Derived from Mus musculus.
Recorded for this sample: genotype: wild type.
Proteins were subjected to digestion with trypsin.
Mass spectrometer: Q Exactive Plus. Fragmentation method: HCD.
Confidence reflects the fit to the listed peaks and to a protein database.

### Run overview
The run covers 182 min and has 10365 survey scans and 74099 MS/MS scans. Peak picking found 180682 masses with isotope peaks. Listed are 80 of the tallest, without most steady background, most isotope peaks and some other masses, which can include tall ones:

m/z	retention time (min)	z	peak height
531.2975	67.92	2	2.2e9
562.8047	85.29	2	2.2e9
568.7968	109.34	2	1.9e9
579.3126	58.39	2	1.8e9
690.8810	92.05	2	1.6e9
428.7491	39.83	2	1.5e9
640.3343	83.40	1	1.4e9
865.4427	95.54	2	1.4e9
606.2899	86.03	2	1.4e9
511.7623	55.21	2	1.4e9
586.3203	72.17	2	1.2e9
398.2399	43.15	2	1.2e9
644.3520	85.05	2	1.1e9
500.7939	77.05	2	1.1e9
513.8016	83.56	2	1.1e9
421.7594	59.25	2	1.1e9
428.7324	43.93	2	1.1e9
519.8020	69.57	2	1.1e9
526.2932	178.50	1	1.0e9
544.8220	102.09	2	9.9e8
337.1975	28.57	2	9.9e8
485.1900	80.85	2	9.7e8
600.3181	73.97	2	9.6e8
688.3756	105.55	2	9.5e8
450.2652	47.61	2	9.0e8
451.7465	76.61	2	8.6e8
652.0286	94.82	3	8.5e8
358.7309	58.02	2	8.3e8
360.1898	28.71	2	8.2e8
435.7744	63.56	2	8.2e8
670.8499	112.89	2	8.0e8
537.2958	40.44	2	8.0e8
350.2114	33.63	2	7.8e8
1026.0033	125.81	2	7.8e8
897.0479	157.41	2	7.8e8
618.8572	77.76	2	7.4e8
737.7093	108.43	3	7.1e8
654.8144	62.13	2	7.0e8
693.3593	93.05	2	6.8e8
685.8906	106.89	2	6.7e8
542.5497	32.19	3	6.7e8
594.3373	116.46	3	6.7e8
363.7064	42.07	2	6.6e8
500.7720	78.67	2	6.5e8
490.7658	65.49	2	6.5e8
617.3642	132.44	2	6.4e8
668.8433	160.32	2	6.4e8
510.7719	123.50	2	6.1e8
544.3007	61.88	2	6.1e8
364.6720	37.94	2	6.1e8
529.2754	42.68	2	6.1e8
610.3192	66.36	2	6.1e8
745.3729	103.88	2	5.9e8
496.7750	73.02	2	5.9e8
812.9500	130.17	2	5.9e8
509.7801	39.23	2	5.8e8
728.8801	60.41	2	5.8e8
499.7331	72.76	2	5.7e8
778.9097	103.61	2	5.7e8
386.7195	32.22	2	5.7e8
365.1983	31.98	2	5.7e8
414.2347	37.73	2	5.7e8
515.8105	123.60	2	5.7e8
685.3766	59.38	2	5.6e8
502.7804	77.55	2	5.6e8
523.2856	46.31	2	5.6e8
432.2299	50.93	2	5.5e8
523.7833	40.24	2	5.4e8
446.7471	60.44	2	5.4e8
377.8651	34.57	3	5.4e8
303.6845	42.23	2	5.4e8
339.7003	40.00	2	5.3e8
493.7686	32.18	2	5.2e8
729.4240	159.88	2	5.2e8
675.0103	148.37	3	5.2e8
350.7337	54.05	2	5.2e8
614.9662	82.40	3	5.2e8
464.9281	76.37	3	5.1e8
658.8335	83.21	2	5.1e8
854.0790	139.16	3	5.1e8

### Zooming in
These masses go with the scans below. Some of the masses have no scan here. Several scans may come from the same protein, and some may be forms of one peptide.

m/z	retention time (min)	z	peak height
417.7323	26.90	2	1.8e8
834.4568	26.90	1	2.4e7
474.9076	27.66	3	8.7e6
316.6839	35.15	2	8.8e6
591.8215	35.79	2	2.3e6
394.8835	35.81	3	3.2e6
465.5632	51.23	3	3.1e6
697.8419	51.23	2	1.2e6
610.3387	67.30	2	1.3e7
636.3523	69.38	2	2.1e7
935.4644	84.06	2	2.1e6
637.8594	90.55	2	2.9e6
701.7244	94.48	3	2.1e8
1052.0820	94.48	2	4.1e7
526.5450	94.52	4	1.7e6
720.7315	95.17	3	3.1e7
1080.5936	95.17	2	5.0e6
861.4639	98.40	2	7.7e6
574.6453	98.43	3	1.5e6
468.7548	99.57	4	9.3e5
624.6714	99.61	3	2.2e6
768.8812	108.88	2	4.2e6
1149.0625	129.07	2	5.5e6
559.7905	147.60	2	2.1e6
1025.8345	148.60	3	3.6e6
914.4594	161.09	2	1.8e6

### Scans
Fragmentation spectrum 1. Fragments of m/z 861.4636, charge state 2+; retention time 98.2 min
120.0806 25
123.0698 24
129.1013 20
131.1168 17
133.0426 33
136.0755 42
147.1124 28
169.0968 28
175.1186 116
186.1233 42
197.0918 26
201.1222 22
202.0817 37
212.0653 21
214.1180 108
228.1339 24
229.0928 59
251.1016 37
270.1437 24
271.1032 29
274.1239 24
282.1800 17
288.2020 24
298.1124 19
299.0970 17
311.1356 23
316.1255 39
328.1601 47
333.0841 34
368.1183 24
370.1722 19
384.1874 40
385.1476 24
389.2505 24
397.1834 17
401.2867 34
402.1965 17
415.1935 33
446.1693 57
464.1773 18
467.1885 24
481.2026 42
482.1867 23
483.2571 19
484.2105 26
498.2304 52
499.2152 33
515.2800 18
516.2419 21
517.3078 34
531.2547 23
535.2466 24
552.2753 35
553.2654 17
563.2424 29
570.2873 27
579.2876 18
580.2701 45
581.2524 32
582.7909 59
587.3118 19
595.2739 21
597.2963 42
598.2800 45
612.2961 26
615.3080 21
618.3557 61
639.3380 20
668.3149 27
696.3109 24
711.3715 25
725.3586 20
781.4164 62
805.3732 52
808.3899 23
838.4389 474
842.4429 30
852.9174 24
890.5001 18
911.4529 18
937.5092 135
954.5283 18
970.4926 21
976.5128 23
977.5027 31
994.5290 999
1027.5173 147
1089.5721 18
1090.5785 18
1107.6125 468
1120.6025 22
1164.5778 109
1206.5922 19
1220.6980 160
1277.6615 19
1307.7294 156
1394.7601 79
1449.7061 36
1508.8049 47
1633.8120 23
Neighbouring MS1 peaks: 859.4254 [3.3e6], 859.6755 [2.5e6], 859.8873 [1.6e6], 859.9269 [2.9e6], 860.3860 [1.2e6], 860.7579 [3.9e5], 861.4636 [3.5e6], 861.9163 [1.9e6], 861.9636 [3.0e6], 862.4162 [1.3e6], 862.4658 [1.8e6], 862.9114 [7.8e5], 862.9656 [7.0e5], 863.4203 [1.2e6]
Fragment ions:
175.1186  y1 +R
288.2020  y2 +L
389.2505  y3 +T
517.3078  y4 +Q
618.3557  y5 +T
781.4164  y6 +Y
838.4389  y7 +G
937.5092  y8 +V
994.5290  y9 +G
1107.6125  y10 +I
1220.6980  y11 +L
1307.7294  y12 +S
1394.7601  y13 +S
1508.8049  y14 +N
214.1180  b2 +VN
328.1601  b3 +N
415.1935  b4 +S
615.3080  b6 +SL
976.5128  y9-H2O
977.5027  y9-NH3
1090.5785  y10-NH3
197.0918  b2-NH3
311.1356  b3-NH3
397.1834  b4-H2O
484.2105  b5-H2O
597.2963  b6-H2O
598.2800  b6-NH3
711.3715  b7-NH3
186.1233  a2
587.3118  a6
201.1222  int. SL
202.0817  int. NS
229.0928  int. NN
298.1124  int. NNS-H2O
316.1255  int. NNS
402.1965  int. NSSL
136.0755  imm Y
ID: VNNSSLIGVGYTQTLR
Confidence in the match: 99%
Alternatives: none close
Source protein: Non-selective voltage-gated ion channel VDAC2 (Vdac2, Q60930)

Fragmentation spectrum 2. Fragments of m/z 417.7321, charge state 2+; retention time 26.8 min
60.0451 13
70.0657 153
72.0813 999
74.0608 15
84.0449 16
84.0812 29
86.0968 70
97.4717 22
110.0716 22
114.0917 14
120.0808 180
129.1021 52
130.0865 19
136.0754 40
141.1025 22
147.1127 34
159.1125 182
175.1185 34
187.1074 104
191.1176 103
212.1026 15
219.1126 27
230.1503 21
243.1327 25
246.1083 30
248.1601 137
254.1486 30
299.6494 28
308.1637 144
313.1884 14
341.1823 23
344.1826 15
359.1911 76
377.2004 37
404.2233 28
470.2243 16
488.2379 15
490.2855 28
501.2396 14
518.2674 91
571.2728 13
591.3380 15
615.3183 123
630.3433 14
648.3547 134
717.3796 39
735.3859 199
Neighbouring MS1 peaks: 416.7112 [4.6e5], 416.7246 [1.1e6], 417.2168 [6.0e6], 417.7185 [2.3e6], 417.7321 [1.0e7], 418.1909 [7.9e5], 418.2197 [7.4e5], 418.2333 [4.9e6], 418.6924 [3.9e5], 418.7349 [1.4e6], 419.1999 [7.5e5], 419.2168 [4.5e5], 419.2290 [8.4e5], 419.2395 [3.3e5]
Fragment ions:
147.1127  y1 +K
248.1601  y2 +T
377.2004  y3 +E
490.2855  y4 +L
591.3380  y5 +T
648.3547  y6 +G
735.3859  y7 +S
187.1074  b2 +VS
129.1021  y1-H2O
130.0865  y1-NH3
230.1503  y2-H2O
359.1911  y3-H2O
630.3433  y6-H2O
717.3796  y7-H2O
159.1125  a2
243.1327  int. LE
246.1083  int. SGT
344.1826  int. TLE
60.0451  imm S
72.0813  imm V
74.0608  imm T
84.0449  imm E-H2O
84.0812  imm K-NH3
86.0968  imm L/I
ID: VSGTLETK
Confidence in the match: 99%
Alternatives: none close
Source protein: Non-selective voltage-gated ion channel VDAC2 (Vdac2, Q60930)

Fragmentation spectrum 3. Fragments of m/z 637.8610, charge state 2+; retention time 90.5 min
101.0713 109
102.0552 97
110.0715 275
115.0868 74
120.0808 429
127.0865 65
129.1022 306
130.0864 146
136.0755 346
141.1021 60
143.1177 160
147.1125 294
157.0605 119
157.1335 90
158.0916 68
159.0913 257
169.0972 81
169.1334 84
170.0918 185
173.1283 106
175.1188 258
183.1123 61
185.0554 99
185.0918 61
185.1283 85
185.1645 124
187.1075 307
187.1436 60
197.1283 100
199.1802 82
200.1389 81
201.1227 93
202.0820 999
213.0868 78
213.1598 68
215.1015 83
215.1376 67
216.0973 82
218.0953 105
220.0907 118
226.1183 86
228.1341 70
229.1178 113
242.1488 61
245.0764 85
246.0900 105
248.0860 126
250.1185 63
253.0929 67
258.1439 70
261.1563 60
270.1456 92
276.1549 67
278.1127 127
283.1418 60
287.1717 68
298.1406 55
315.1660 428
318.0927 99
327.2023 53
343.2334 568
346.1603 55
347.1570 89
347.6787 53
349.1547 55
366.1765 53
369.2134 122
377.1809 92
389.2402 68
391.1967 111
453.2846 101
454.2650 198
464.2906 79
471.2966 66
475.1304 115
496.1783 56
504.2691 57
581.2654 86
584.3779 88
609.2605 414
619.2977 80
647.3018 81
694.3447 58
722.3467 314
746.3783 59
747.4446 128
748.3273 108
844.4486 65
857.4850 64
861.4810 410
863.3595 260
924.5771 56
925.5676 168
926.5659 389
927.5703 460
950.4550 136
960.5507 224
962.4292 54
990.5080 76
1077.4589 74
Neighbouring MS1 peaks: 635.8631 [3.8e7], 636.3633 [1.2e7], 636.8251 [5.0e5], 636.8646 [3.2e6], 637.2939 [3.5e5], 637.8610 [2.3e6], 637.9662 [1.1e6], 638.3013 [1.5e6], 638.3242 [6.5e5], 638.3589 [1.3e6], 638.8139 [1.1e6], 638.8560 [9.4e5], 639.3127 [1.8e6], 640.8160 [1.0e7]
Fragment ions:
147.1125  y1 +K
343.2334  y3 +PV
471.2966  y4 +Q
584.3779  y5 +I
747.4446  y6 +Y
861.4810  y7 +N
960.5507  y8 +V
202.0820  b2 +SN
315.1660  b3 +L
129.1022  y1-H2O
130.0864  y1-NH3
453.2846  y4-H2O
454.2650  y4-NH3
844.4486  y7-NH3
185.0554  b2-NH3
298.1406  b3-NH3
287.1717  a3
327.2023  int. NLV
377.1809  int. VNY
391.1967  int. NYI
101.0713  imm Q
136.0755  imm Y
ID: SNLVNYIQPVK
Confidence in the match: 99%
Alternatives: none close
Source protein: 1-phosphatidylinositol 4,5-bisphosphate phosphodiesterase beta-1 (Plcb1, Q9Z1B3)

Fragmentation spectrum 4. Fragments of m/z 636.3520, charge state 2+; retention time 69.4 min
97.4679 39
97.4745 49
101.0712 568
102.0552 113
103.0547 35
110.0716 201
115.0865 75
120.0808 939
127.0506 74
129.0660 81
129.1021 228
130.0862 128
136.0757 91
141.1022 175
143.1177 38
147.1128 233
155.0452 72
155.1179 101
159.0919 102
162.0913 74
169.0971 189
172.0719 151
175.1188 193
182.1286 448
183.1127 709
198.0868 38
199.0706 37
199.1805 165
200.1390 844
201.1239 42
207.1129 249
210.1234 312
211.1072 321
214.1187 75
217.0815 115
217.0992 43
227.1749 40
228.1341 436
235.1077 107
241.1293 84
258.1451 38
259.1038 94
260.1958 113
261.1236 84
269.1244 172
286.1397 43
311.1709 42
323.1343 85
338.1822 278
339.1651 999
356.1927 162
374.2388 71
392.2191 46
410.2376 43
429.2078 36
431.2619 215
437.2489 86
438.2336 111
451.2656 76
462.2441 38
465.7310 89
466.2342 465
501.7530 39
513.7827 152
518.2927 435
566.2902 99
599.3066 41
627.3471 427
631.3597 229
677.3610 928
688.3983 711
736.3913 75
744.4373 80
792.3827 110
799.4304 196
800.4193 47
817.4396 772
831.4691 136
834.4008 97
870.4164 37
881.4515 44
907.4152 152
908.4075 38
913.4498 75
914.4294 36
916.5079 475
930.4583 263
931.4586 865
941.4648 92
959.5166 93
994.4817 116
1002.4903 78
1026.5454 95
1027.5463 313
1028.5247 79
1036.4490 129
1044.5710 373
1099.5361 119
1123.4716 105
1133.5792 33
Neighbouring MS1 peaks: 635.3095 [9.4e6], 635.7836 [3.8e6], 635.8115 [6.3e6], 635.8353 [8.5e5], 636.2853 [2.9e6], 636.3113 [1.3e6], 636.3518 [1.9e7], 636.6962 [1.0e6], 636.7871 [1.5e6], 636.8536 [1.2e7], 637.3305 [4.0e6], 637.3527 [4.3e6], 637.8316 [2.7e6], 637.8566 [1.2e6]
Fragment ions:
147.1128  y1 +K
260.1958  y2 +I
374.2388  y3 +N
431.2619  y4 +G
518.2927  y5 +S
688.3983  y7 +GL
817.4396  y8 +E
916.5079  y9 +V
1044.5710  y10 +Q
228.1341  b2 +QV
356.1927  b3 +Q
129.1021  y1-H2O
130.0862  y1-NH3
799.4304  y8-H2O
800.4193  y8-NH3
1027.5463  y10-NH3
513.7827  y10-H2O++
210.1234  b2-H2O
211.1072  b2-NH3
338.1822  b3-H2O
339.1651  b3-NH3
437.2489  b4-H2O
438.2336  b4-NH3
566.2902  b5-H2O
736.3913  b7-H2O
101.0712  a1
200.1390  a2
627.3471  p-H2O++
183.1127  int. LS-H2O
201.1239  int. LS
258.1451  int. GLS
259.1038  int. SGN
286.1397  int. VEG
102.0552  imm E
ID: QVQVEGLSGNIK
Confidence in the match: 99%
Alternatives: none close
Source protein: Glutamate receptor 2 (Gria2, P23819)
Likely also present: GNPAPSFHWTR [z=2] - b2 172.0719, y1 175.1188, b3 269.1244, y3 462.2441, y4 599.3066, y7 930.4583

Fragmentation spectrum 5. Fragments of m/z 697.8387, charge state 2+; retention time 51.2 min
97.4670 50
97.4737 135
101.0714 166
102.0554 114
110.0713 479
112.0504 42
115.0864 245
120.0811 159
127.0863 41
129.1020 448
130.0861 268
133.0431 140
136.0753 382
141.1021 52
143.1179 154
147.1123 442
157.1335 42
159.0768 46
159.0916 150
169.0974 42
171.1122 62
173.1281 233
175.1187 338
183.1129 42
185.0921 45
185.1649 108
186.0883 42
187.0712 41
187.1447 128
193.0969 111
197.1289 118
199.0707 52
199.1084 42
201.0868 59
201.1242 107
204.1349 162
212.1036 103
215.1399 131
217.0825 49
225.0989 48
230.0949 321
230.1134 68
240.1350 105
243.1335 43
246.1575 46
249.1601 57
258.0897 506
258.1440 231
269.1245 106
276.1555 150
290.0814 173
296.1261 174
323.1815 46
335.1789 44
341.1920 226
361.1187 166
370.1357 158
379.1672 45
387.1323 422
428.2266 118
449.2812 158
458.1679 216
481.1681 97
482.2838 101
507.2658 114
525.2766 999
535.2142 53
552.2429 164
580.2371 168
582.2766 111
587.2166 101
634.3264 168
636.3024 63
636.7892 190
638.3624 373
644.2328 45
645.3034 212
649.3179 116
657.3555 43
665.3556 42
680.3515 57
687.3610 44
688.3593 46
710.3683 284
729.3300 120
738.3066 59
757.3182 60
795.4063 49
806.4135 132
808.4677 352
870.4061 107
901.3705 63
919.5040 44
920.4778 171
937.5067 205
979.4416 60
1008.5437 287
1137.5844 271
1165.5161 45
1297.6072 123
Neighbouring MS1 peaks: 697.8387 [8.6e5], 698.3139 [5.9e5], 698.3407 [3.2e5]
Fragment ions:
147.1123  y1 +K
204.1349  y2 +G
341.1920  y3 +H
428.2266  y4 +S
525.2766  y5 +P
638.3624  y6 +L
808.4677  y8 +GI
937.5067  y9 +E
1008.5437  y10 +A
1137.5844  y11 +E
1297.6072  y12 +C[Carbamidomethyl]
649.3179  y12++
258.0897  b2 +PC[Carbamidomethyl]
387.1323  b3 +E
458.1679  b4 +A
587.2166  b5 +E
644.2328  b6 +G
757.3182  b7 +I
870.4061  b8 +L
129.1020  y1-H2O
130.0861  y1-NH3
323.1815  y3-H2O
507.2658  y5-H2O
919.5040  y9-H2O
920.4778  y9-NH3
230.0949  a2
143.1179  int. GI-CO
159.0768  int. EG-CO
171.1122  int. GI
185.0921  int. PS
187.0712  int. EG
201.0868  int. EA
225.0989  int. SH
290.0814  int. C[Carbamidomethyl]E
361.1187  int. C[Carbamidomethyl]EA
102.0554  imm E
110.0713  imm H
133.0431  imm C(cam)
ID: PC[Carbamidomethyl]EAEGILPSHGK
Confidence in the match: 99%
Alternatives: none close
Source protein: NADH:ubiquinone oxidoreductase core subunit V3 (Ndufv3, Q3U422)

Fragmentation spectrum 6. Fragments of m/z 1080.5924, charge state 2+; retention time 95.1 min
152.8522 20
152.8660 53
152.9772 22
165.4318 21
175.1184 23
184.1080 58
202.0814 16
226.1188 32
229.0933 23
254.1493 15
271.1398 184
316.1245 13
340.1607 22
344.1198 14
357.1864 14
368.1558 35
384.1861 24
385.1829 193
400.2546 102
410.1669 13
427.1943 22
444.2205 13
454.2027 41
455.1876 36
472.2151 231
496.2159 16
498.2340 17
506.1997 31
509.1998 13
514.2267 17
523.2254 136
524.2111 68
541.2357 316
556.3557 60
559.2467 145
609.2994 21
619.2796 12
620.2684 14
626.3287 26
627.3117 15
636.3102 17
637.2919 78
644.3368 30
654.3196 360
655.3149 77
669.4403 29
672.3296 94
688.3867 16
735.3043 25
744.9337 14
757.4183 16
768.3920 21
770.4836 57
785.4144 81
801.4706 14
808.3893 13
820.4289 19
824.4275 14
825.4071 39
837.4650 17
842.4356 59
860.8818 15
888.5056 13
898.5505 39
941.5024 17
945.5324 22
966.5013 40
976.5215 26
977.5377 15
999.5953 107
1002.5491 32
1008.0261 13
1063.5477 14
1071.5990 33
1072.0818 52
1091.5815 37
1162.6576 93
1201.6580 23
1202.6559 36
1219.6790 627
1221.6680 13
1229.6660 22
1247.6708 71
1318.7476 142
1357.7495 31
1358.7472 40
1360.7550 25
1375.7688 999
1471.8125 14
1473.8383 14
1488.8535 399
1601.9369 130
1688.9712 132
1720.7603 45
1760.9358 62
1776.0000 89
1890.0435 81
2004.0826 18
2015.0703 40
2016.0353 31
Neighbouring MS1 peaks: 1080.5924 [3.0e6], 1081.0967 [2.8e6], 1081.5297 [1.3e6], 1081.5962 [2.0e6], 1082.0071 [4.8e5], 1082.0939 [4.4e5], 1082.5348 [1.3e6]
Fragment ions:
400.2546  y4
556.3557  y5 +R
669.4403  y6 +L
770.4836  y7 +T
898.5505  y8 +Q
999.5953  y9 +T
1162.6576  y10 +Y
1219.6790  y11 +G
1318.7476  y12 +V
1375.7688  y13 +G
688.3867  y13++
1488.8535  y14 +I
744.9337  y14++
1601.9369  y15 +L
801.4706  y15++
1688.9712  y16 +S
1776.0000  y17 +S
888.5056  y17++
1890.0435  y18 +N
945.5324  y18++
2004.0826  y19 +N
1002.5491  y19++
271.1398  b2 +[Carbamidomethyl]-VN
385.1829  b3 +N
472.2151  b4 +S
559.2467  b5 +S
672.3296  b6 +L
785.4144  b7 +I
842.4356  b8 +G
941.5024  b9 +V
1760.9358  b16
1201.6580  y11-H2O
1202.6559  y11-NH3
1357.7495  y13-H2O
1358.7472  y13-NH3
368.1558  b3-NH3
454.2027  b4-H2O
455.1876  b4-NH3
541.2357  b5-H2O
654.3196  b6-H2O
768.3920  b7-NH3
824.4275  b8-H2O
825.4071  b8-NH3
357.1864  a3
444.2205  a4
644.3368  a6
757.4183  a7
1072.0818  p-NH3++
202.0814  int. NS
229.0933  int. NN
254.1493  int. PGV
316.1245  int. NNS
ID: [Carbamidomethyl]-VNNSSLIGVGYTQTLRPGVK
Confidence in the match: 70%
Alternatives: none close
Source protein: Non-selective voltage-gated ion channel VDAC2 (Vdac2, Q60930), if the peptide is right

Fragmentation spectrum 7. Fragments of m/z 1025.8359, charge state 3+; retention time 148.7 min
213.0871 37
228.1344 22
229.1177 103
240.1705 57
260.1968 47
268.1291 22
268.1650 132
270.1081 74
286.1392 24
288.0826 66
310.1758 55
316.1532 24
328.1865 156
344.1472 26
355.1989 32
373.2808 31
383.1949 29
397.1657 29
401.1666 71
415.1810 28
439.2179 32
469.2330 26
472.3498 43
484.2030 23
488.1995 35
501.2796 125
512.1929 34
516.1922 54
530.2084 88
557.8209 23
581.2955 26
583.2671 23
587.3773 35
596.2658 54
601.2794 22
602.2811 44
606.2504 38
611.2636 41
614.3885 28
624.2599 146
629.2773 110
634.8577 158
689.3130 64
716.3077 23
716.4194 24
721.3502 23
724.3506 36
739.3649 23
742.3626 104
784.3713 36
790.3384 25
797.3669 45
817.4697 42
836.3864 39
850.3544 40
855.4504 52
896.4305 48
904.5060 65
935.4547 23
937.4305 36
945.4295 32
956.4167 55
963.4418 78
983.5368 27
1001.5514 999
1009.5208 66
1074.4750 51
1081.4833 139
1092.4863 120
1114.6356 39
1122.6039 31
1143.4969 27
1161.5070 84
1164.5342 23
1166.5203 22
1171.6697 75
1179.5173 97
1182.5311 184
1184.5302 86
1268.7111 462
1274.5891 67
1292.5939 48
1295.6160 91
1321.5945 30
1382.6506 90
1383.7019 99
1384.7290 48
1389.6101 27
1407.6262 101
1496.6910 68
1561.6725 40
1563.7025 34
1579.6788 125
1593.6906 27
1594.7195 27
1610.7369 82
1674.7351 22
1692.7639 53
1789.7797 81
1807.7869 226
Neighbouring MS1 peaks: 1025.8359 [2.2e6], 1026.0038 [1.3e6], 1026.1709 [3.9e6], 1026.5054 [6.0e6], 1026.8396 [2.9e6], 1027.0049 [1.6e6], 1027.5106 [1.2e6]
Fragment ions:
260.1968  y2 +LK
373.2808  y3 +I
472.3498  y4 +V
587.3773  y5 +D
716.4194  y6 +E
817.4697  y7 +T
904.5060  y8 +S
1001.5514  y9 +P
501.2796  y9++
1114.6356  y10 +L
557.8209  y10++
1268.7111  y12 +PG
634.8577  y12++
624.2599  b5
850.3544  b7 +PE
963.4418  b8 +L
1092.4863  b9 +E
1179.5173  b10 +S
1292.5939  b11 +L
1407.6262  b12 +D
1579.6788  b14 +GD
790.3384  b14++
1692.7639  b15 +L
1807.7869  b16 +D
983.5368  y9-H2O
606.2504  b5-H2O
945.4295  b8-H2O
1074.4750  b9-H2O
1161.5070  b10-H2O
1274.5891  b11-H2O
1389.6101  b12-H2O
1561.6725  b14-H2O
1674.7351  b15-H2O
1789.7797  b16-H2O
596.2658  a5
213.0871  int. DP
229.1177  int. LD
268.1650  int. PGL
270.1081  int. DPG
286.1392  int. LDG
288.0826  int. DGD
316.1532  int. SLD
328.1865  int. DVI
344.1472  int. DLD
355.1989  int. GLPS
383.1949  int. LDPG
401.1666  int. LDGD
415.1810  int. PSTE
469.2330  int. PELE
530.2084  int. PSTED
629.2773  int. PSTEDV
ID: EDELHPELESLDGDLDPGLPSTEDVILK
Confidence in the match: 99%
Alternatives: none close
Source protein: ARF GTPase-activating protein GIT1 (Git1, Q68FF6)

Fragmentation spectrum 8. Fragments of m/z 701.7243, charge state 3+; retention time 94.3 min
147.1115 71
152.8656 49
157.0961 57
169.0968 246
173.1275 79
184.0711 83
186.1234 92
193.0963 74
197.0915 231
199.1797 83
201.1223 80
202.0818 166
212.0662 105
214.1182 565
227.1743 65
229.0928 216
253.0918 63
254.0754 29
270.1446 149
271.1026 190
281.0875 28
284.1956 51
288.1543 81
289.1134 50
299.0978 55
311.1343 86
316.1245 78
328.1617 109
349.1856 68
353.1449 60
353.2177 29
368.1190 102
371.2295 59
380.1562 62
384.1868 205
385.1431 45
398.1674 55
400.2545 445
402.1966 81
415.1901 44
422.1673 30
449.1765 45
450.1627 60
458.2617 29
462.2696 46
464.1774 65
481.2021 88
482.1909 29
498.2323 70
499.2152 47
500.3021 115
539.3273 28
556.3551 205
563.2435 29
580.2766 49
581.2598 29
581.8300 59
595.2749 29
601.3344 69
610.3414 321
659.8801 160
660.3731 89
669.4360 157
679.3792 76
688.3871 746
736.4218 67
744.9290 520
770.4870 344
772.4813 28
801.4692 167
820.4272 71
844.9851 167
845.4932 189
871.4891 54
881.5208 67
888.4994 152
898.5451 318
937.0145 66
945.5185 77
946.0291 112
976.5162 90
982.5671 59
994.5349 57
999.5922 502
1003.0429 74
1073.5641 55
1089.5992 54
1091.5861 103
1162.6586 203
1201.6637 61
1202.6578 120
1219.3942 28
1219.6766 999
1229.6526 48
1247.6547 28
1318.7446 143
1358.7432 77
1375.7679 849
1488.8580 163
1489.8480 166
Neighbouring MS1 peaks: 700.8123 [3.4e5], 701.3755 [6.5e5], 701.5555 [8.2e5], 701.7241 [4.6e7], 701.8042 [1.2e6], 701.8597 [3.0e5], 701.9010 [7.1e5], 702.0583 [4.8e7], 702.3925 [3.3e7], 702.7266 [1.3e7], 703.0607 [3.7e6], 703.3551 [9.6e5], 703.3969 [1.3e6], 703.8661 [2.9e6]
Against scan 1, the neutral mass is about 381.24 Da heavier. The peaks in common include scan 1's b2, b3 and b4. Shifted by that mass: scan 1's y1 to 556.3551 (y5 here), y2 to 669.4360 (y6 here), y3 to 770.4870 (y7 here), y4 to 898.5451 (y8 here), y5 to 999.5922 (y9 here).
Fragment ions:
147.1115  y1 +K
400.2545  y4 +PGV
556.3551  y5 +R
669.4360  y6 +L
770.4870  y7 +T
898.5451  y8 +Q
999.5922  y9 +T
500.3021  y9++
1162.6586  y10 +Y
581.8300  y10++
1219.6766  y11 +G
610.3414  y11++
1318.7446  y12 +V
659.8801  y12++
1375.7679  y13 +G
688.3871  y13++
1488.8580  y14 +I
744.9290  y14++
801.4692  y15++ +L
844.9851  y16++ +S
888.4994  y17++ +S
945.5185  y18++ +N
214.1182  b2 +VN
328.1617  b3 +N
415.1901  b4 +S
539.3273  y5-NH3
881.5208  y8-NH3
982.5671  y9-NH3
1201.6637  y11-H2O
1202.6578  y11-NH3
601.3344  y11-H2O++
1358.7432  y13-NH3
679.3792  y13-H2O++
736.4218  y14-NH3++
937.0145  y18-NH3++
197.0915  b2-NH3
311.1343  b3-NH3
398.1674  b4-NH3
186.1234  a2
157.0961  int. GV
173.1275  int. SL-CO
184.0711  int. NS-H2O
199.1797  int. LI-CO
201.1223  int. SL
202.0818  int. NS
227.1743  int. LI
229.0928  int. NN
270.1446  int. SSL-H2O
271.1026  int. NSS-H2O
284.1956  int. LIG
288.1543  int. SSL
289.1134  int. NSS
316.1245  int. NNS
371.2295  int. SLIG
402.1966  int. NSSL
845.4932  y16++ isotope
ID: VNNSSLIGVGYTQTLRPGVK
Confidence in the match: 99%
Alternatives: none close
Source protein: Non-selective voltage-gated ion channel VDAC2 (Vdac2, Q60930)

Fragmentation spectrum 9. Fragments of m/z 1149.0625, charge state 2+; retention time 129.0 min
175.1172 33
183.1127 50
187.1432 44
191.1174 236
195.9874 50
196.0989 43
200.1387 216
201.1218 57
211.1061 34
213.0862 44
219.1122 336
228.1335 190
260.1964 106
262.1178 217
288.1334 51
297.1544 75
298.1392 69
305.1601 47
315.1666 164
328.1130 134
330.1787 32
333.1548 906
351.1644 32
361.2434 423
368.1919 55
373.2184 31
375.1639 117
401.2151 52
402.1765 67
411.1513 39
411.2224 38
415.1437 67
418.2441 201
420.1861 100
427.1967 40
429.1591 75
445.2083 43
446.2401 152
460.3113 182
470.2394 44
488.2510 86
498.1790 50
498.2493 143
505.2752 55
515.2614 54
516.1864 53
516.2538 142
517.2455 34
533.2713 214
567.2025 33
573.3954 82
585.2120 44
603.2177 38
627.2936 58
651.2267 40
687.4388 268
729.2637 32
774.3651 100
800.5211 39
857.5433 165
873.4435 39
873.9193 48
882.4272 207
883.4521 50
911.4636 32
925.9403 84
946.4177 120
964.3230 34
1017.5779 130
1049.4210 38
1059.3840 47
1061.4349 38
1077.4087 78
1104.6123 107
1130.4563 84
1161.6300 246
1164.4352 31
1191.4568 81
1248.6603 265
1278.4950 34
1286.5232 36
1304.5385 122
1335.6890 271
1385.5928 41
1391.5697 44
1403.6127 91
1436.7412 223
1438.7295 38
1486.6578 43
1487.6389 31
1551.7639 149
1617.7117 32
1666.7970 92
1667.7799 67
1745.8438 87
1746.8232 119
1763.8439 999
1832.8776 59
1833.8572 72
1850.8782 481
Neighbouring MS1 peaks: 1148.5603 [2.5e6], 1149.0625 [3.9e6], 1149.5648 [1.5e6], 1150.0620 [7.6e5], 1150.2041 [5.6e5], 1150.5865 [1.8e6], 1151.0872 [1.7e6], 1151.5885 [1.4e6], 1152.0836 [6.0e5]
Fragment ions:
260.1964  y2 +LK
361.2434  y3 +T
460.3113  y4 +V
573.3954  y5 +L
687.4388  y6 +N
800.5211  y7 +I
857.5433  y8 +G
1017.5779  y9 +C[Carbamidomethyl]
1104.6123  y10 +S
1161.6300  y11 +G
1248.6603  y12 +S
1335.6890  y13 +S
1436.7412  y14 +T
1551.7639  y15 +D
1666.7970  y16 +N[Deamidated]
1763.8439  y17 +P
882.4272  y17++
1850.8782  y18 +S
925.9403  y18++
219.1122  b2 +AF
333.1548  b3 +N
446.2401  b4 +I
533.2713  b5 +S
1745.8438  y17-H2O
1746.8232  y17-NH3
873.9193  y17-NH3++
1832.8776  y18-H2O
1833.8572  y18-NH3
515.2614  b5-H2O
191.1174  a2
305.1601  a3
418.2441  a4
505.2752  a5
183.1127  int. IS-H2O
200.1387  int. NI-CO
201.1218  int. IS
213.0862  int. PN[Deamidated]
228.1335  int. NI
262.1178  int. FN
297.1544  int. NIS-H2O
315.1666  int. NIS
328.1130  int. PN[Deamidated]D
415.1437  int. SPN[Deamidated]D
429.1591  int. PN[Deamidated]DT
ID: AFNISPN[Deamidated]DTSSGSC[Carbamidomethyl]GINLVTLK at M+1
Confidence in the match: 90%
Alternatives: none close
Source protein: Lysosome-associated membrane glycoprotein 1 (Lamp1, P11438)

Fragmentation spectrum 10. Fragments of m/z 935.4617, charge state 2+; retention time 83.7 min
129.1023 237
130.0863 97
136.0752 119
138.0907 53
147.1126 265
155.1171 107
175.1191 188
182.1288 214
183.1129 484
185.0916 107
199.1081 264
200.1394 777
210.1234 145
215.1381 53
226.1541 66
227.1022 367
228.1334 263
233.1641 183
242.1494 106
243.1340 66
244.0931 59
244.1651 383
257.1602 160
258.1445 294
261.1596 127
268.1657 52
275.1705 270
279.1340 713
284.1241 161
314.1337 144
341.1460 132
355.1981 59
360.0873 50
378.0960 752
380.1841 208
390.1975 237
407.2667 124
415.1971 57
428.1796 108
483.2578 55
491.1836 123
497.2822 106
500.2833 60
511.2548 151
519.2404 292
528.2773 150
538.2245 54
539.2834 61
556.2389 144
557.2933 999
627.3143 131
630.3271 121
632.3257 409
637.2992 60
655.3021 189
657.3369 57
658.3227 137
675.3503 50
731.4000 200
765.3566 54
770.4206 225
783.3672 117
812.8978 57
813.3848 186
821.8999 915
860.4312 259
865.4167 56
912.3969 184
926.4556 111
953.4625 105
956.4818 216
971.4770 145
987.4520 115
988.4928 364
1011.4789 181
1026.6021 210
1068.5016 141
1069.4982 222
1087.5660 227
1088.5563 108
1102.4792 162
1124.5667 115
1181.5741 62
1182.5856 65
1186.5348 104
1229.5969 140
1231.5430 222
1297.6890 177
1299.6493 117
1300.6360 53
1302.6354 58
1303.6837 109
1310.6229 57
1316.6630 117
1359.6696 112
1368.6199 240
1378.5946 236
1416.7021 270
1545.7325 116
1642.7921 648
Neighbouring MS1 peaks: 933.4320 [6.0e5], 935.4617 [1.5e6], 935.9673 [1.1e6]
Fragment ions:
147.1126  y1 +K
275.1705  y2 +Q
390.1975  y3 +D
519.2404  y4 +E
632.3257  y5 +L
731.4000  y6 +V
860.4312  y7 +E
988.4928  y8 +Q
1087.5660  y9 +V
1302.6354  y11 +SQ
1359.6696  y12 +G
1416.7021  y13 +G
1545.7325  y14 +E
1642.7921  y15 +P
821.8999  y15++
228.1334  b2 +QV
511.2548  b5 +PEG
655.3021  b7 +GS
783.3672  b8 +Q
129.1023  y1-H2O
130.0863  y1-NH3
257.1602  y2-H2O
258.1445  y2-NH3
971.4770  y8-NH3
812.8978  y15-H2O++
813.3848  y15-NH3++
210.1234  b2-H2O
637.2992  b7-H2O
765.3566  b8-H2O
865.4167  b9-NH3
200.1394  a2
483.2578  a5
926.4556  p-H2O++
244.0931  int. EGG
284.1241  int. PEG
341.1460  int. PEGG
428.1796  int. PEGGS
556.2389  int. PEGGSQ
ID: QVPEGGSQVQEVLEDQK
Confidence in the match: 98%
Alternatives: none close
Source protein: NADH:ubiquinone oxidoreductase core subunit V3 (Ndufv3, Q3U422)

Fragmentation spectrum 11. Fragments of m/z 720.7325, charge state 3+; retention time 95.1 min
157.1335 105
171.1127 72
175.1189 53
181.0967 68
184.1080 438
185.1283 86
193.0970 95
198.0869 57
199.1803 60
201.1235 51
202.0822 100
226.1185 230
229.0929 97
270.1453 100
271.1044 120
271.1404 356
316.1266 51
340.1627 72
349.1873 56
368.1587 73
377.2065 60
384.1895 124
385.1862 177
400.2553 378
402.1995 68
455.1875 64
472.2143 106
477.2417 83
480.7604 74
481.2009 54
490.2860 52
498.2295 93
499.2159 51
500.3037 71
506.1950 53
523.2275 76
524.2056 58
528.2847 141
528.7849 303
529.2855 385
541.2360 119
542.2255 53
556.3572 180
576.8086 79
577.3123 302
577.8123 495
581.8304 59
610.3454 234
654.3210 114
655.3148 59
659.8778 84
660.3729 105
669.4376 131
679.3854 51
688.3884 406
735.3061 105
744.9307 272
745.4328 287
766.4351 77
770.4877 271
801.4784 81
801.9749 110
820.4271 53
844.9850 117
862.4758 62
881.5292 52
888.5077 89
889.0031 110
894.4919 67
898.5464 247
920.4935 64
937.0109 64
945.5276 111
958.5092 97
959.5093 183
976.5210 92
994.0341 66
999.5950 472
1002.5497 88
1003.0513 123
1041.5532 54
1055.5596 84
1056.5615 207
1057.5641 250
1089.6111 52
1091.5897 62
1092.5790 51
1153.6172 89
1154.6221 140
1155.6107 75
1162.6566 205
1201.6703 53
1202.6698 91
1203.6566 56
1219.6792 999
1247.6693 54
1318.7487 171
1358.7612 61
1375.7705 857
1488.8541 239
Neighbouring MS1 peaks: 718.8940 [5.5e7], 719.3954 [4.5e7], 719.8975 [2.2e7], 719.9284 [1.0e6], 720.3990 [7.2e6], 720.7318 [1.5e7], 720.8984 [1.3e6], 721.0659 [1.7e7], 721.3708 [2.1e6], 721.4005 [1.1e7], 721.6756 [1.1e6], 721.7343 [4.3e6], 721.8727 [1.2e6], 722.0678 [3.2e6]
Compared with scan 8, the neutral mass is about 57.02 Da heavier. The peaks in common include that scan's y13, y13++, y14, y14++, y15++, y16++, y17++ and y18++. Shifted by that mass: that scan's b2 to 271.1404, b3 to 385.1862, b4 to 472.2143.
Fragment ions:
400.2553  y4
556.3572  y5 +R
669.4376  y6 +L
770.4877  y7 +T
898.5464  y8 +Q
999.5950  y9 +T
500.3037  y9++
1162.6566  y10 +Y
581.8304  y10++
1219.6792  y11 +G
610.3454  y11++
1318.7487  y12 +V
659.8778  y12++
1375.7705  y13 +G
688.3884  y13++
1488.8541  y14 +I
744.9307  y14++
801.4784  y15++ +L
844.9850  y16++ +S
888.5077  y17++ +S
945.5276  y18++ +N
1002.5497  y19++ +N
271.1404  b2 +[Carbamidomethyl]-VN
385.1862  b3 +N
472.2143  b4 +S
881.5292  y8-NH3
1201.6703  y11-H2O
679.3854  y13-H2O++
937.0109  y18-NH3++
994.0341  y19-NH3++
368.1587  b3-NH3
455.1875  b4-NH3
541.2360  b5-H2O
542.2255  b5-NH3
654.3210  b6-H2O
920.4935  b17-H2O++
171.1127  int. IG
201.1235  int. SL
202.0822  int. NS
229.0929  int. NN
316.1266  int. NNS
402.1995  int. NSSL
745.4328  y14++ isotope
801.9749  y15++ isotope
889.0031  y17++ isotope
1003.0513  y19++ isotope
ID: [Carbamidomethyl]-VNNSSLIGVGYTQTLRPGVK
Confidence in the match: 75%
Alternatives: none close
Source protein: Non-selective voltage-gated ion channel VDAC2 (Vdac2, Q60930), if the peptide is right

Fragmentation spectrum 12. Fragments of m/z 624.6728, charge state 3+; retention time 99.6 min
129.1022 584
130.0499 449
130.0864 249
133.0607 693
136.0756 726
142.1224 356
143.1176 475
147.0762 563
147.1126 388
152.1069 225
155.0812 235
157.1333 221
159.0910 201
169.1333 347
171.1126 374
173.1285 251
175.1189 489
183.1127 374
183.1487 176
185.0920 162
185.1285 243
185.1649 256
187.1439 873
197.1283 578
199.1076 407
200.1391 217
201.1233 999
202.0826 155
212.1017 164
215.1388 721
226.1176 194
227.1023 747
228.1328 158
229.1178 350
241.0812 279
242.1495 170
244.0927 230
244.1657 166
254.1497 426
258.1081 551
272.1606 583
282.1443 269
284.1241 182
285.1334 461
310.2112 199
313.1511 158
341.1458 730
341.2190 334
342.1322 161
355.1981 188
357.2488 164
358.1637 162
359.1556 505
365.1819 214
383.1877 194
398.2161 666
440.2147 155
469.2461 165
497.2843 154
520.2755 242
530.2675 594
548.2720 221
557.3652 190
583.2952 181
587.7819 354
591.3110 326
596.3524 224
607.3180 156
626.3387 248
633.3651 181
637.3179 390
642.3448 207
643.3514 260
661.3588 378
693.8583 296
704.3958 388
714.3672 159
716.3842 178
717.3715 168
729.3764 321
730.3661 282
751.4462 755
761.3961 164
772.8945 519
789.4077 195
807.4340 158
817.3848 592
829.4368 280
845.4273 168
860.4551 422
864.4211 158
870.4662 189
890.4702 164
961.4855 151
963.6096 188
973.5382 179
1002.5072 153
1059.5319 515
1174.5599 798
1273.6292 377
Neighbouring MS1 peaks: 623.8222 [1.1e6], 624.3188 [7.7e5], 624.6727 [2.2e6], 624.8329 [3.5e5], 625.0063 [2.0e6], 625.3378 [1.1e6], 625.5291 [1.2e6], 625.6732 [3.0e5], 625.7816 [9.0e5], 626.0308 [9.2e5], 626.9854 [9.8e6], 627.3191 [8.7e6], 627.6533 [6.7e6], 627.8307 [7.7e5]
Fragment ions:
147.1126  y1 +K
398.2161  y4 +GGH
469.2461  y5 +A
583.2952  y6 +N
730.3661  y7 +F
817.3848  y8 +S
1002.5072  y9 +K[Carbamidomethyl]
1059.5319  y10 +G
530.2675  y10++
1174.5599  y11 +D
587.7819  y11++
1273.6292  y12 +V
637.3179  y12++
693.8583  y13++ +L
729.3764  y14++ +A
772.8945  y15++ +S
829.4368  y16++ +L
215.1388  b2 +LT
129.1022  y1-H2O
130.0864  y1-NH3
197.1283  b2-H2O
310.2112  b3-H2O
187.1439  a2
254.1497  int. LSA-H2O
272.1606  int. LSA
ID: LTLSALVDGK[Carbamidomethyl]SFNAGGHK
Confidence in the match: 90%
Alternatives: none close
Source protein: Non-selective voltage-gated ion channel VDAC2 (Vdac2, Q60930)

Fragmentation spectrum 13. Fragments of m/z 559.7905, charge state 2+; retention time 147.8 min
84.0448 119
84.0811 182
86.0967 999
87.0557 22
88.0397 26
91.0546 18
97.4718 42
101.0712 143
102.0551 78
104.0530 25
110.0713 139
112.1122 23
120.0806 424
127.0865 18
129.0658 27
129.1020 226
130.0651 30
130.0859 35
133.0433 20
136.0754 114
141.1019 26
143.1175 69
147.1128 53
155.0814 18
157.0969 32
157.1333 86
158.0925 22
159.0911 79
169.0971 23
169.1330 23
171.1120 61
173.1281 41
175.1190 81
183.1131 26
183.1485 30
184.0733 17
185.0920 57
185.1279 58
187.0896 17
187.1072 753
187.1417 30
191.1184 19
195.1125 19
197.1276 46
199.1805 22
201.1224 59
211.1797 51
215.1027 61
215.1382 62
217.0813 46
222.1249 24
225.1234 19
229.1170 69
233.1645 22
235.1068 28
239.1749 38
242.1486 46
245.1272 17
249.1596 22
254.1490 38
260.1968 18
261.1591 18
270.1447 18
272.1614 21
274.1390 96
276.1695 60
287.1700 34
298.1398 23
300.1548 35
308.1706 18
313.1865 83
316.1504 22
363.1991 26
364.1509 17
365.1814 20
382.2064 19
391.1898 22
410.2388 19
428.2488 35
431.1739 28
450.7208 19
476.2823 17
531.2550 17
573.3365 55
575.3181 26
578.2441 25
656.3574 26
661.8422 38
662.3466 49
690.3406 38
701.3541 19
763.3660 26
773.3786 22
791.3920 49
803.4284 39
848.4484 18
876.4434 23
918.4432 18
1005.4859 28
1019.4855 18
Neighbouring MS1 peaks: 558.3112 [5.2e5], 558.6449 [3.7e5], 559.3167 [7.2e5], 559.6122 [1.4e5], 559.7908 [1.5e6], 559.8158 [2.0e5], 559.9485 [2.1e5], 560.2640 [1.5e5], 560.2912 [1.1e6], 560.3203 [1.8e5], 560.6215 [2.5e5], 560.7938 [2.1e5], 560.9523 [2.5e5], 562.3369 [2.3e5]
Fragment ions:
175.1190  y1 +R
276.1695  y2 +T
690.3406  y6
803.4284  y7 +L
918.4432  y8 +D
1005.4859  y9 +S
201.1224  b2 +IS
316.1504  b3 +D
158.0925  y1-NH3
450.7208  y8-H2O++
183.1131  b2-H2O
298.1398  b3-H2O
173.1281  a2
254.1490  int. VAT-H2O
272.1614  int. VAT
84.0448  imm E-H2O
86.0967  imm L/I
88.0397  imm D
102.0551  imm E
ID: ISDLEN[Deamidated]VATR
Confidence in the match: 55%
Alternatives: none close
Source protein: Spectrin alpha chain, erythrocytic 1 (Spta1, P08032), if the peptide is right

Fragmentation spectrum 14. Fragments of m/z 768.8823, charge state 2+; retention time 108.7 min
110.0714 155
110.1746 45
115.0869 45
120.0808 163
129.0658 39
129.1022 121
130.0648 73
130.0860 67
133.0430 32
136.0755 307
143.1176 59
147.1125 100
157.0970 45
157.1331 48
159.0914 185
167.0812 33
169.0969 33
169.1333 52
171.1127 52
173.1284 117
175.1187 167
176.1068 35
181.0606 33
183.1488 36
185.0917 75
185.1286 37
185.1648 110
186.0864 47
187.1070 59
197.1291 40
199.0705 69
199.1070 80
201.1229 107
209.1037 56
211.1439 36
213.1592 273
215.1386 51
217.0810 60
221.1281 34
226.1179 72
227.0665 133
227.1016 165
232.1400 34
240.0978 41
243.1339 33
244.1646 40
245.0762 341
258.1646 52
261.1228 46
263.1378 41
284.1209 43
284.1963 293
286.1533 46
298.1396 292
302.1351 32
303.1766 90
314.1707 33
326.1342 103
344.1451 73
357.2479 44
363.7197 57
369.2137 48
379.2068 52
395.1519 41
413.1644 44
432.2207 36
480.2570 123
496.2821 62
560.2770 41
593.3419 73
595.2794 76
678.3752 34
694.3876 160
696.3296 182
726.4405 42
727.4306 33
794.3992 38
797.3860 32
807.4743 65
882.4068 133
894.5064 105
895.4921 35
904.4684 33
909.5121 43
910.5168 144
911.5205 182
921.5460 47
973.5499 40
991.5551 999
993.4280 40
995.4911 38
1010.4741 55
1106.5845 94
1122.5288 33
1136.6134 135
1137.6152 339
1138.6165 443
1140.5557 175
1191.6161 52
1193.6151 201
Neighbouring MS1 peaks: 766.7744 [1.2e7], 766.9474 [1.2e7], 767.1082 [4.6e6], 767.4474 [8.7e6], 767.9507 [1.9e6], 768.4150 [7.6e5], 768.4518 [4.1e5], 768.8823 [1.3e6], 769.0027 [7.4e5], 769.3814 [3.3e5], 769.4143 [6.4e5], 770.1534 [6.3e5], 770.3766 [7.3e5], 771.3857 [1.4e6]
Fragment ions:
175.1187  y1 +R
232.1400  y2 +G
379.2068  y3 +F
480.2570  y4 +T
593.3419  y5 +I
694.3876  y6 +T
807.4743  y7 +L
894.5064  y8 +S
991.5551  y9 +P
496.2821  y9++
1106.5845  y10 +D
1193.6151  y11 +S
245.0762  b2 +EN[Deamidated]
344.1451  b3 +V
973.5499  y9-H2O
227.0665  b2-H2O
326.1342  b3-H2O
413.1644  b4-H2O
217.0810  a2
302.1351  int. N[Deamidated]VS
120.0808  imm F
ID: EN[Deamidated]VSDPSLTITFGR
Confidence in the match: 98%
Alternatives: none close
Source protein: Lysosome-associated membrane glycoprotein 1 (Lamp1, P11438)

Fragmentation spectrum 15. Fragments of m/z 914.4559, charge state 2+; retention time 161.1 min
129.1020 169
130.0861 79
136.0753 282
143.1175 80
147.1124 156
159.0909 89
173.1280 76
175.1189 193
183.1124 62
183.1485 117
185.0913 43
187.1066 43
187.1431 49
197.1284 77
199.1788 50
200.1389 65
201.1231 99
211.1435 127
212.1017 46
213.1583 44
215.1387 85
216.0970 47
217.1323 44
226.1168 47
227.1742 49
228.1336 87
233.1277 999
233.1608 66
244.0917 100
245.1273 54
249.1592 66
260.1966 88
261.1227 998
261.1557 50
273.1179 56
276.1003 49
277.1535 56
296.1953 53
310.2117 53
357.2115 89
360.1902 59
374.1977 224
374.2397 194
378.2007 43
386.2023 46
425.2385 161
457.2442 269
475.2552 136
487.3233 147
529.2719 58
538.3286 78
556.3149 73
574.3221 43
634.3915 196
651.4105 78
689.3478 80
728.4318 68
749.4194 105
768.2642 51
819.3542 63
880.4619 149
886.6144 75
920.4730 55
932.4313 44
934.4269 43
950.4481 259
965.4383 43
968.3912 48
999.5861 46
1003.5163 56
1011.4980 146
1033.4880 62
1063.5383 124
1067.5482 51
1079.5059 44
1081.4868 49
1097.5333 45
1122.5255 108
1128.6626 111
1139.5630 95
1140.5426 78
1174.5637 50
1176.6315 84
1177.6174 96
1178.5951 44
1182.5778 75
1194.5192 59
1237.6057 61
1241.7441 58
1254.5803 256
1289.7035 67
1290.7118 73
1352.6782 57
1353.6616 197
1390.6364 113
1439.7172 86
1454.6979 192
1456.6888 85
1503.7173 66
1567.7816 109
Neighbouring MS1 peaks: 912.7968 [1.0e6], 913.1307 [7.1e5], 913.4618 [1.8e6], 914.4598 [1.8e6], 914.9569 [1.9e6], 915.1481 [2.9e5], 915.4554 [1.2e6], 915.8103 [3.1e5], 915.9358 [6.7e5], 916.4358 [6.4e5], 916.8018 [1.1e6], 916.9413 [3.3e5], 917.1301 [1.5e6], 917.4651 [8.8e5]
Fragment ions:
147.1124  y1 +K
260.1966  y2 +L
374.2397  y3 +N
487.3233  y4 +I
634.3915  y5 +F
749.4194  y6 +D
880.4619  y7 +M
1011.4980  y8 +M
1139.5630  y9 +Q
1254.5803  y10 +D
1353.6616  y11 +V
1567.7816  y13 +LT
261.1227  b2 +PY
475.2552  b4 +LT
574.3221  b5 +V
689.3478  b6 +D
1194.5192  b10
129.1020  y1-H2O
130.0861  y1-NH3
357.2115  y3-NH3
1122.5255  y9-NH3
457.2442  b4-H2O
556.3149  b5-H2O
233.1277  a2
173.1280  int. TV-CO
183.1124  int. TV-H2O
187.1431  int. LT-CO
197.1284  int. LT-H2O
200.1389  int. IN-CO
201.1231  int. TV
215.1387  int. LT
216.0970  int. DQ-CO
228.1336  int. IN
244.0917  int. DQ
249.1592  int. YL-CO
277.1535  int. YL
360.1902  int. YLT-H2O
378.2007  int. YLT
136.0753  imm Y
ID: PYLTVDQMMDFINLK
Confidence in the match: 99%
Alternatives: none close
Source protein: 1-phosphatidylinositol 4,5-bisphosphate phosphodiesterase beta-1 (Plcb1, Q9Z1B3)

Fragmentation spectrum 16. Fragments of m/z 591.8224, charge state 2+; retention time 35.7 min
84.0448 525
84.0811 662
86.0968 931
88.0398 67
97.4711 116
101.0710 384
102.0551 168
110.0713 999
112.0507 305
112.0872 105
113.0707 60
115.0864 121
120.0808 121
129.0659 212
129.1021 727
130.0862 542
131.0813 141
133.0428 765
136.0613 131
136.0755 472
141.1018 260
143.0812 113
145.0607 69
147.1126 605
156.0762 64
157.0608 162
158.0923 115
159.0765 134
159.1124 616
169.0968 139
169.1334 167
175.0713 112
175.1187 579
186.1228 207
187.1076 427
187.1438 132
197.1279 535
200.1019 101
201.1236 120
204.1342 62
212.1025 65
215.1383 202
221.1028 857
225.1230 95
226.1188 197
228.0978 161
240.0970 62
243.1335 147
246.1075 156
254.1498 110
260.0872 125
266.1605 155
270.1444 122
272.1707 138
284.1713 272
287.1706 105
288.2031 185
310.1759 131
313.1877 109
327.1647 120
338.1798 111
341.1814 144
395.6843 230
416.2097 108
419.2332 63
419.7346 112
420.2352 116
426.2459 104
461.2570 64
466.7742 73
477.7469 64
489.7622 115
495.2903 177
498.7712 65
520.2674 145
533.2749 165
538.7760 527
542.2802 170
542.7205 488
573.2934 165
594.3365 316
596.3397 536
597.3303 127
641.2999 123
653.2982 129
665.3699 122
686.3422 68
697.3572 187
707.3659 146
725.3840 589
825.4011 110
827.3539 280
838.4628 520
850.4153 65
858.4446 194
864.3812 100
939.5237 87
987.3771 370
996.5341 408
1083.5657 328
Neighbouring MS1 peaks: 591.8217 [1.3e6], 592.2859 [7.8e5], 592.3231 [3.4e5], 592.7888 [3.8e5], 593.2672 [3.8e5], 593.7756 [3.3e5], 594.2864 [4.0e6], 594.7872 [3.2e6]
Relative to scan 2, this peptide measures about 348.18 Da heavier. Recurring here: scan 2's b2 and y1. Moved by the same mass: that scan's y2 to 596.3397 (y4 here), y3 to 725.3840 (y5 here), y4 to 838.4628 (y6 here), y6 to 996.5341 (y8 here), y7 to 1083.5657 (y9 here).
Fragment ions:
147.1126  y1 +K
310.1759  y2 +Y
495.2903  y3 +K[Carbamidomethyl]
596.3397  y4 +T
725.3840  y5 +E
838.4628  y6 +L
419.7346  y6++
996.5341  y8 +GT
498.7712  y8++
1083.5657  y9 +S
187.1076  b2 +VS
129.1021  y1-H2O
130.0862  y1-NH3
707.3659  y5-H2O
461.2570  y7-H2O++
489.7622  y8-H2O++
169.0968  b2-H2O
226.1188  b3-H2O
327.1647  b4-H2O
159.1124  a2
228.0978  int. SGT-H2O
246.1075  int. SGT
84.0448  imm E-H2O
84.0811  imm K-NH3
86.0968  imm L/I
102.0551  imm E
136.0755  imm Y
420.2352  y6++ isotope
ID: VSGTLETK[Carbamidomethyl]YK
Confidence in the match: 90%
Alternatives: none close
Source protein: Non-selective voltage-gated ion channel VDAC2 (Vdac2, Q60930)

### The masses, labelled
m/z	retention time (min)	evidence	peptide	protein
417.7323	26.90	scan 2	VSGTLETK	Vdac2
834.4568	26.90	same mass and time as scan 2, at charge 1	VSGTLETK	Vdac2
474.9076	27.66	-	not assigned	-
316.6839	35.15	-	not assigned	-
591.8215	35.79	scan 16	VSGTLETK[Carbamidomethyl]YK	Vdac2
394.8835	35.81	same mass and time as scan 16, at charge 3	VSGTLETK[Carbamidomethyl]YK	Vdac2
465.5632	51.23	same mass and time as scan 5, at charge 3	PC[Carbamidomethyl]EAEGILPSHGK	Ndufv3
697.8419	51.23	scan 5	PC[Carbamidomethyl]EAEGILPSHGK	Ndufv3
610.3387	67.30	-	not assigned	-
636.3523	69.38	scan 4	QVQVEGLSGNIK	Gria2
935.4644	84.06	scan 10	QVPEGGSQVQEVLEDQK	Ndufv3
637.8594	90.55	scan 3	SNLVNYIQPVK	Plcb1
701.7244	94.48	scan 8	VNNSSLIGVGYTQTLRPGVK	Vdac2
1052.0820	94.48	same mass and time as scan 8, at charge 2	VNNSSLIGVGYTQTLRPGVK	Vdac2
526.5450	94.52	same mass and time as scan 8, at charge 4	VNNSSLIGVGYTQTLRPGVK	Vdac2
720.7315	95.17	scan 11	[Carbamidomethyl]-VNNSSLIGVGYTQTLRPGVK (uncertain)	Vdac2, if the peptide is right
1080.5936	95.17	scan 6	[Carbamidomethyl]-VNNSSLIGVGYTQTLRPGVK (uncertain)	Vdac2, if the peptide is right
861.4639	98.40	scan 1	VNNSSLIGVGYTQTLR	Vdac2
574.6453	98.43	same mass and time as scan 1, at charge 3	VNNSSLIGVGYTQTLR	Vdac2
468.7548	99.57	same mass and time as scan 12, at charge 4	LTLSALVDGK[Carbamidomethyl]SFNAGGHK	Vdac2
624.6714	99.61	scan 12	LTLSALVDGK[Carbamidomethyl]SFNAGGHK	Vdac2
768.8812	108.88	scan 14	EN[Deamidated]VSDPSLTITFGR	Lamp1
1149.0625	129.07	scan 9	AFNISPN[Deamidated]DTSSGSC[Carbamidomethyl]GINLVTLK at M+1	Lamp1
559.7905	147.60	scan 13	ISDLEN[Deamidated]VATR (uncertain)	Spta1, if the peptide is right
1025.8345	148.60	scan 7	EDELHPELESLDGDLDPGLPSTEDVILK	Git1
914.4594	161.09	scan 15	PYLTVDQMMDFINLK	Plcb1

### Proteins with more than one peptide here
- Scans 1, 2, 8, 12 and 16: 5 peptides of Non-selective voltage-gated ion channel VDAC2 (Vdac2, Q60930). These scans cover residues 66-75 and 249-286 of its 295 residues. Scans 6 and 11 may belong here too.
- Scans 3 and 15: 2 peptides of 1-phosphatidylinositol 4,5-bisphosphate phosphodiesterase beta-1 (Plcb1, Q9Z1B3). These scans cover residues 238-252 and 541-551 of its 1216 residues.
- Scans 5 and 10: 2 peptides of NADH:ubiquinone oxidoreductase core subunit V3 (Ndufv3, Q3U422). These scans cover residues 282-294 and 355-371 of its 468 residues.
- Scans 9 and 14: 2 peptides of Lysosome-associated membrane glycoprotein 1 (Lamp1, P11438). These scans cover residues 77-90 and 246-267 of its 406 residues.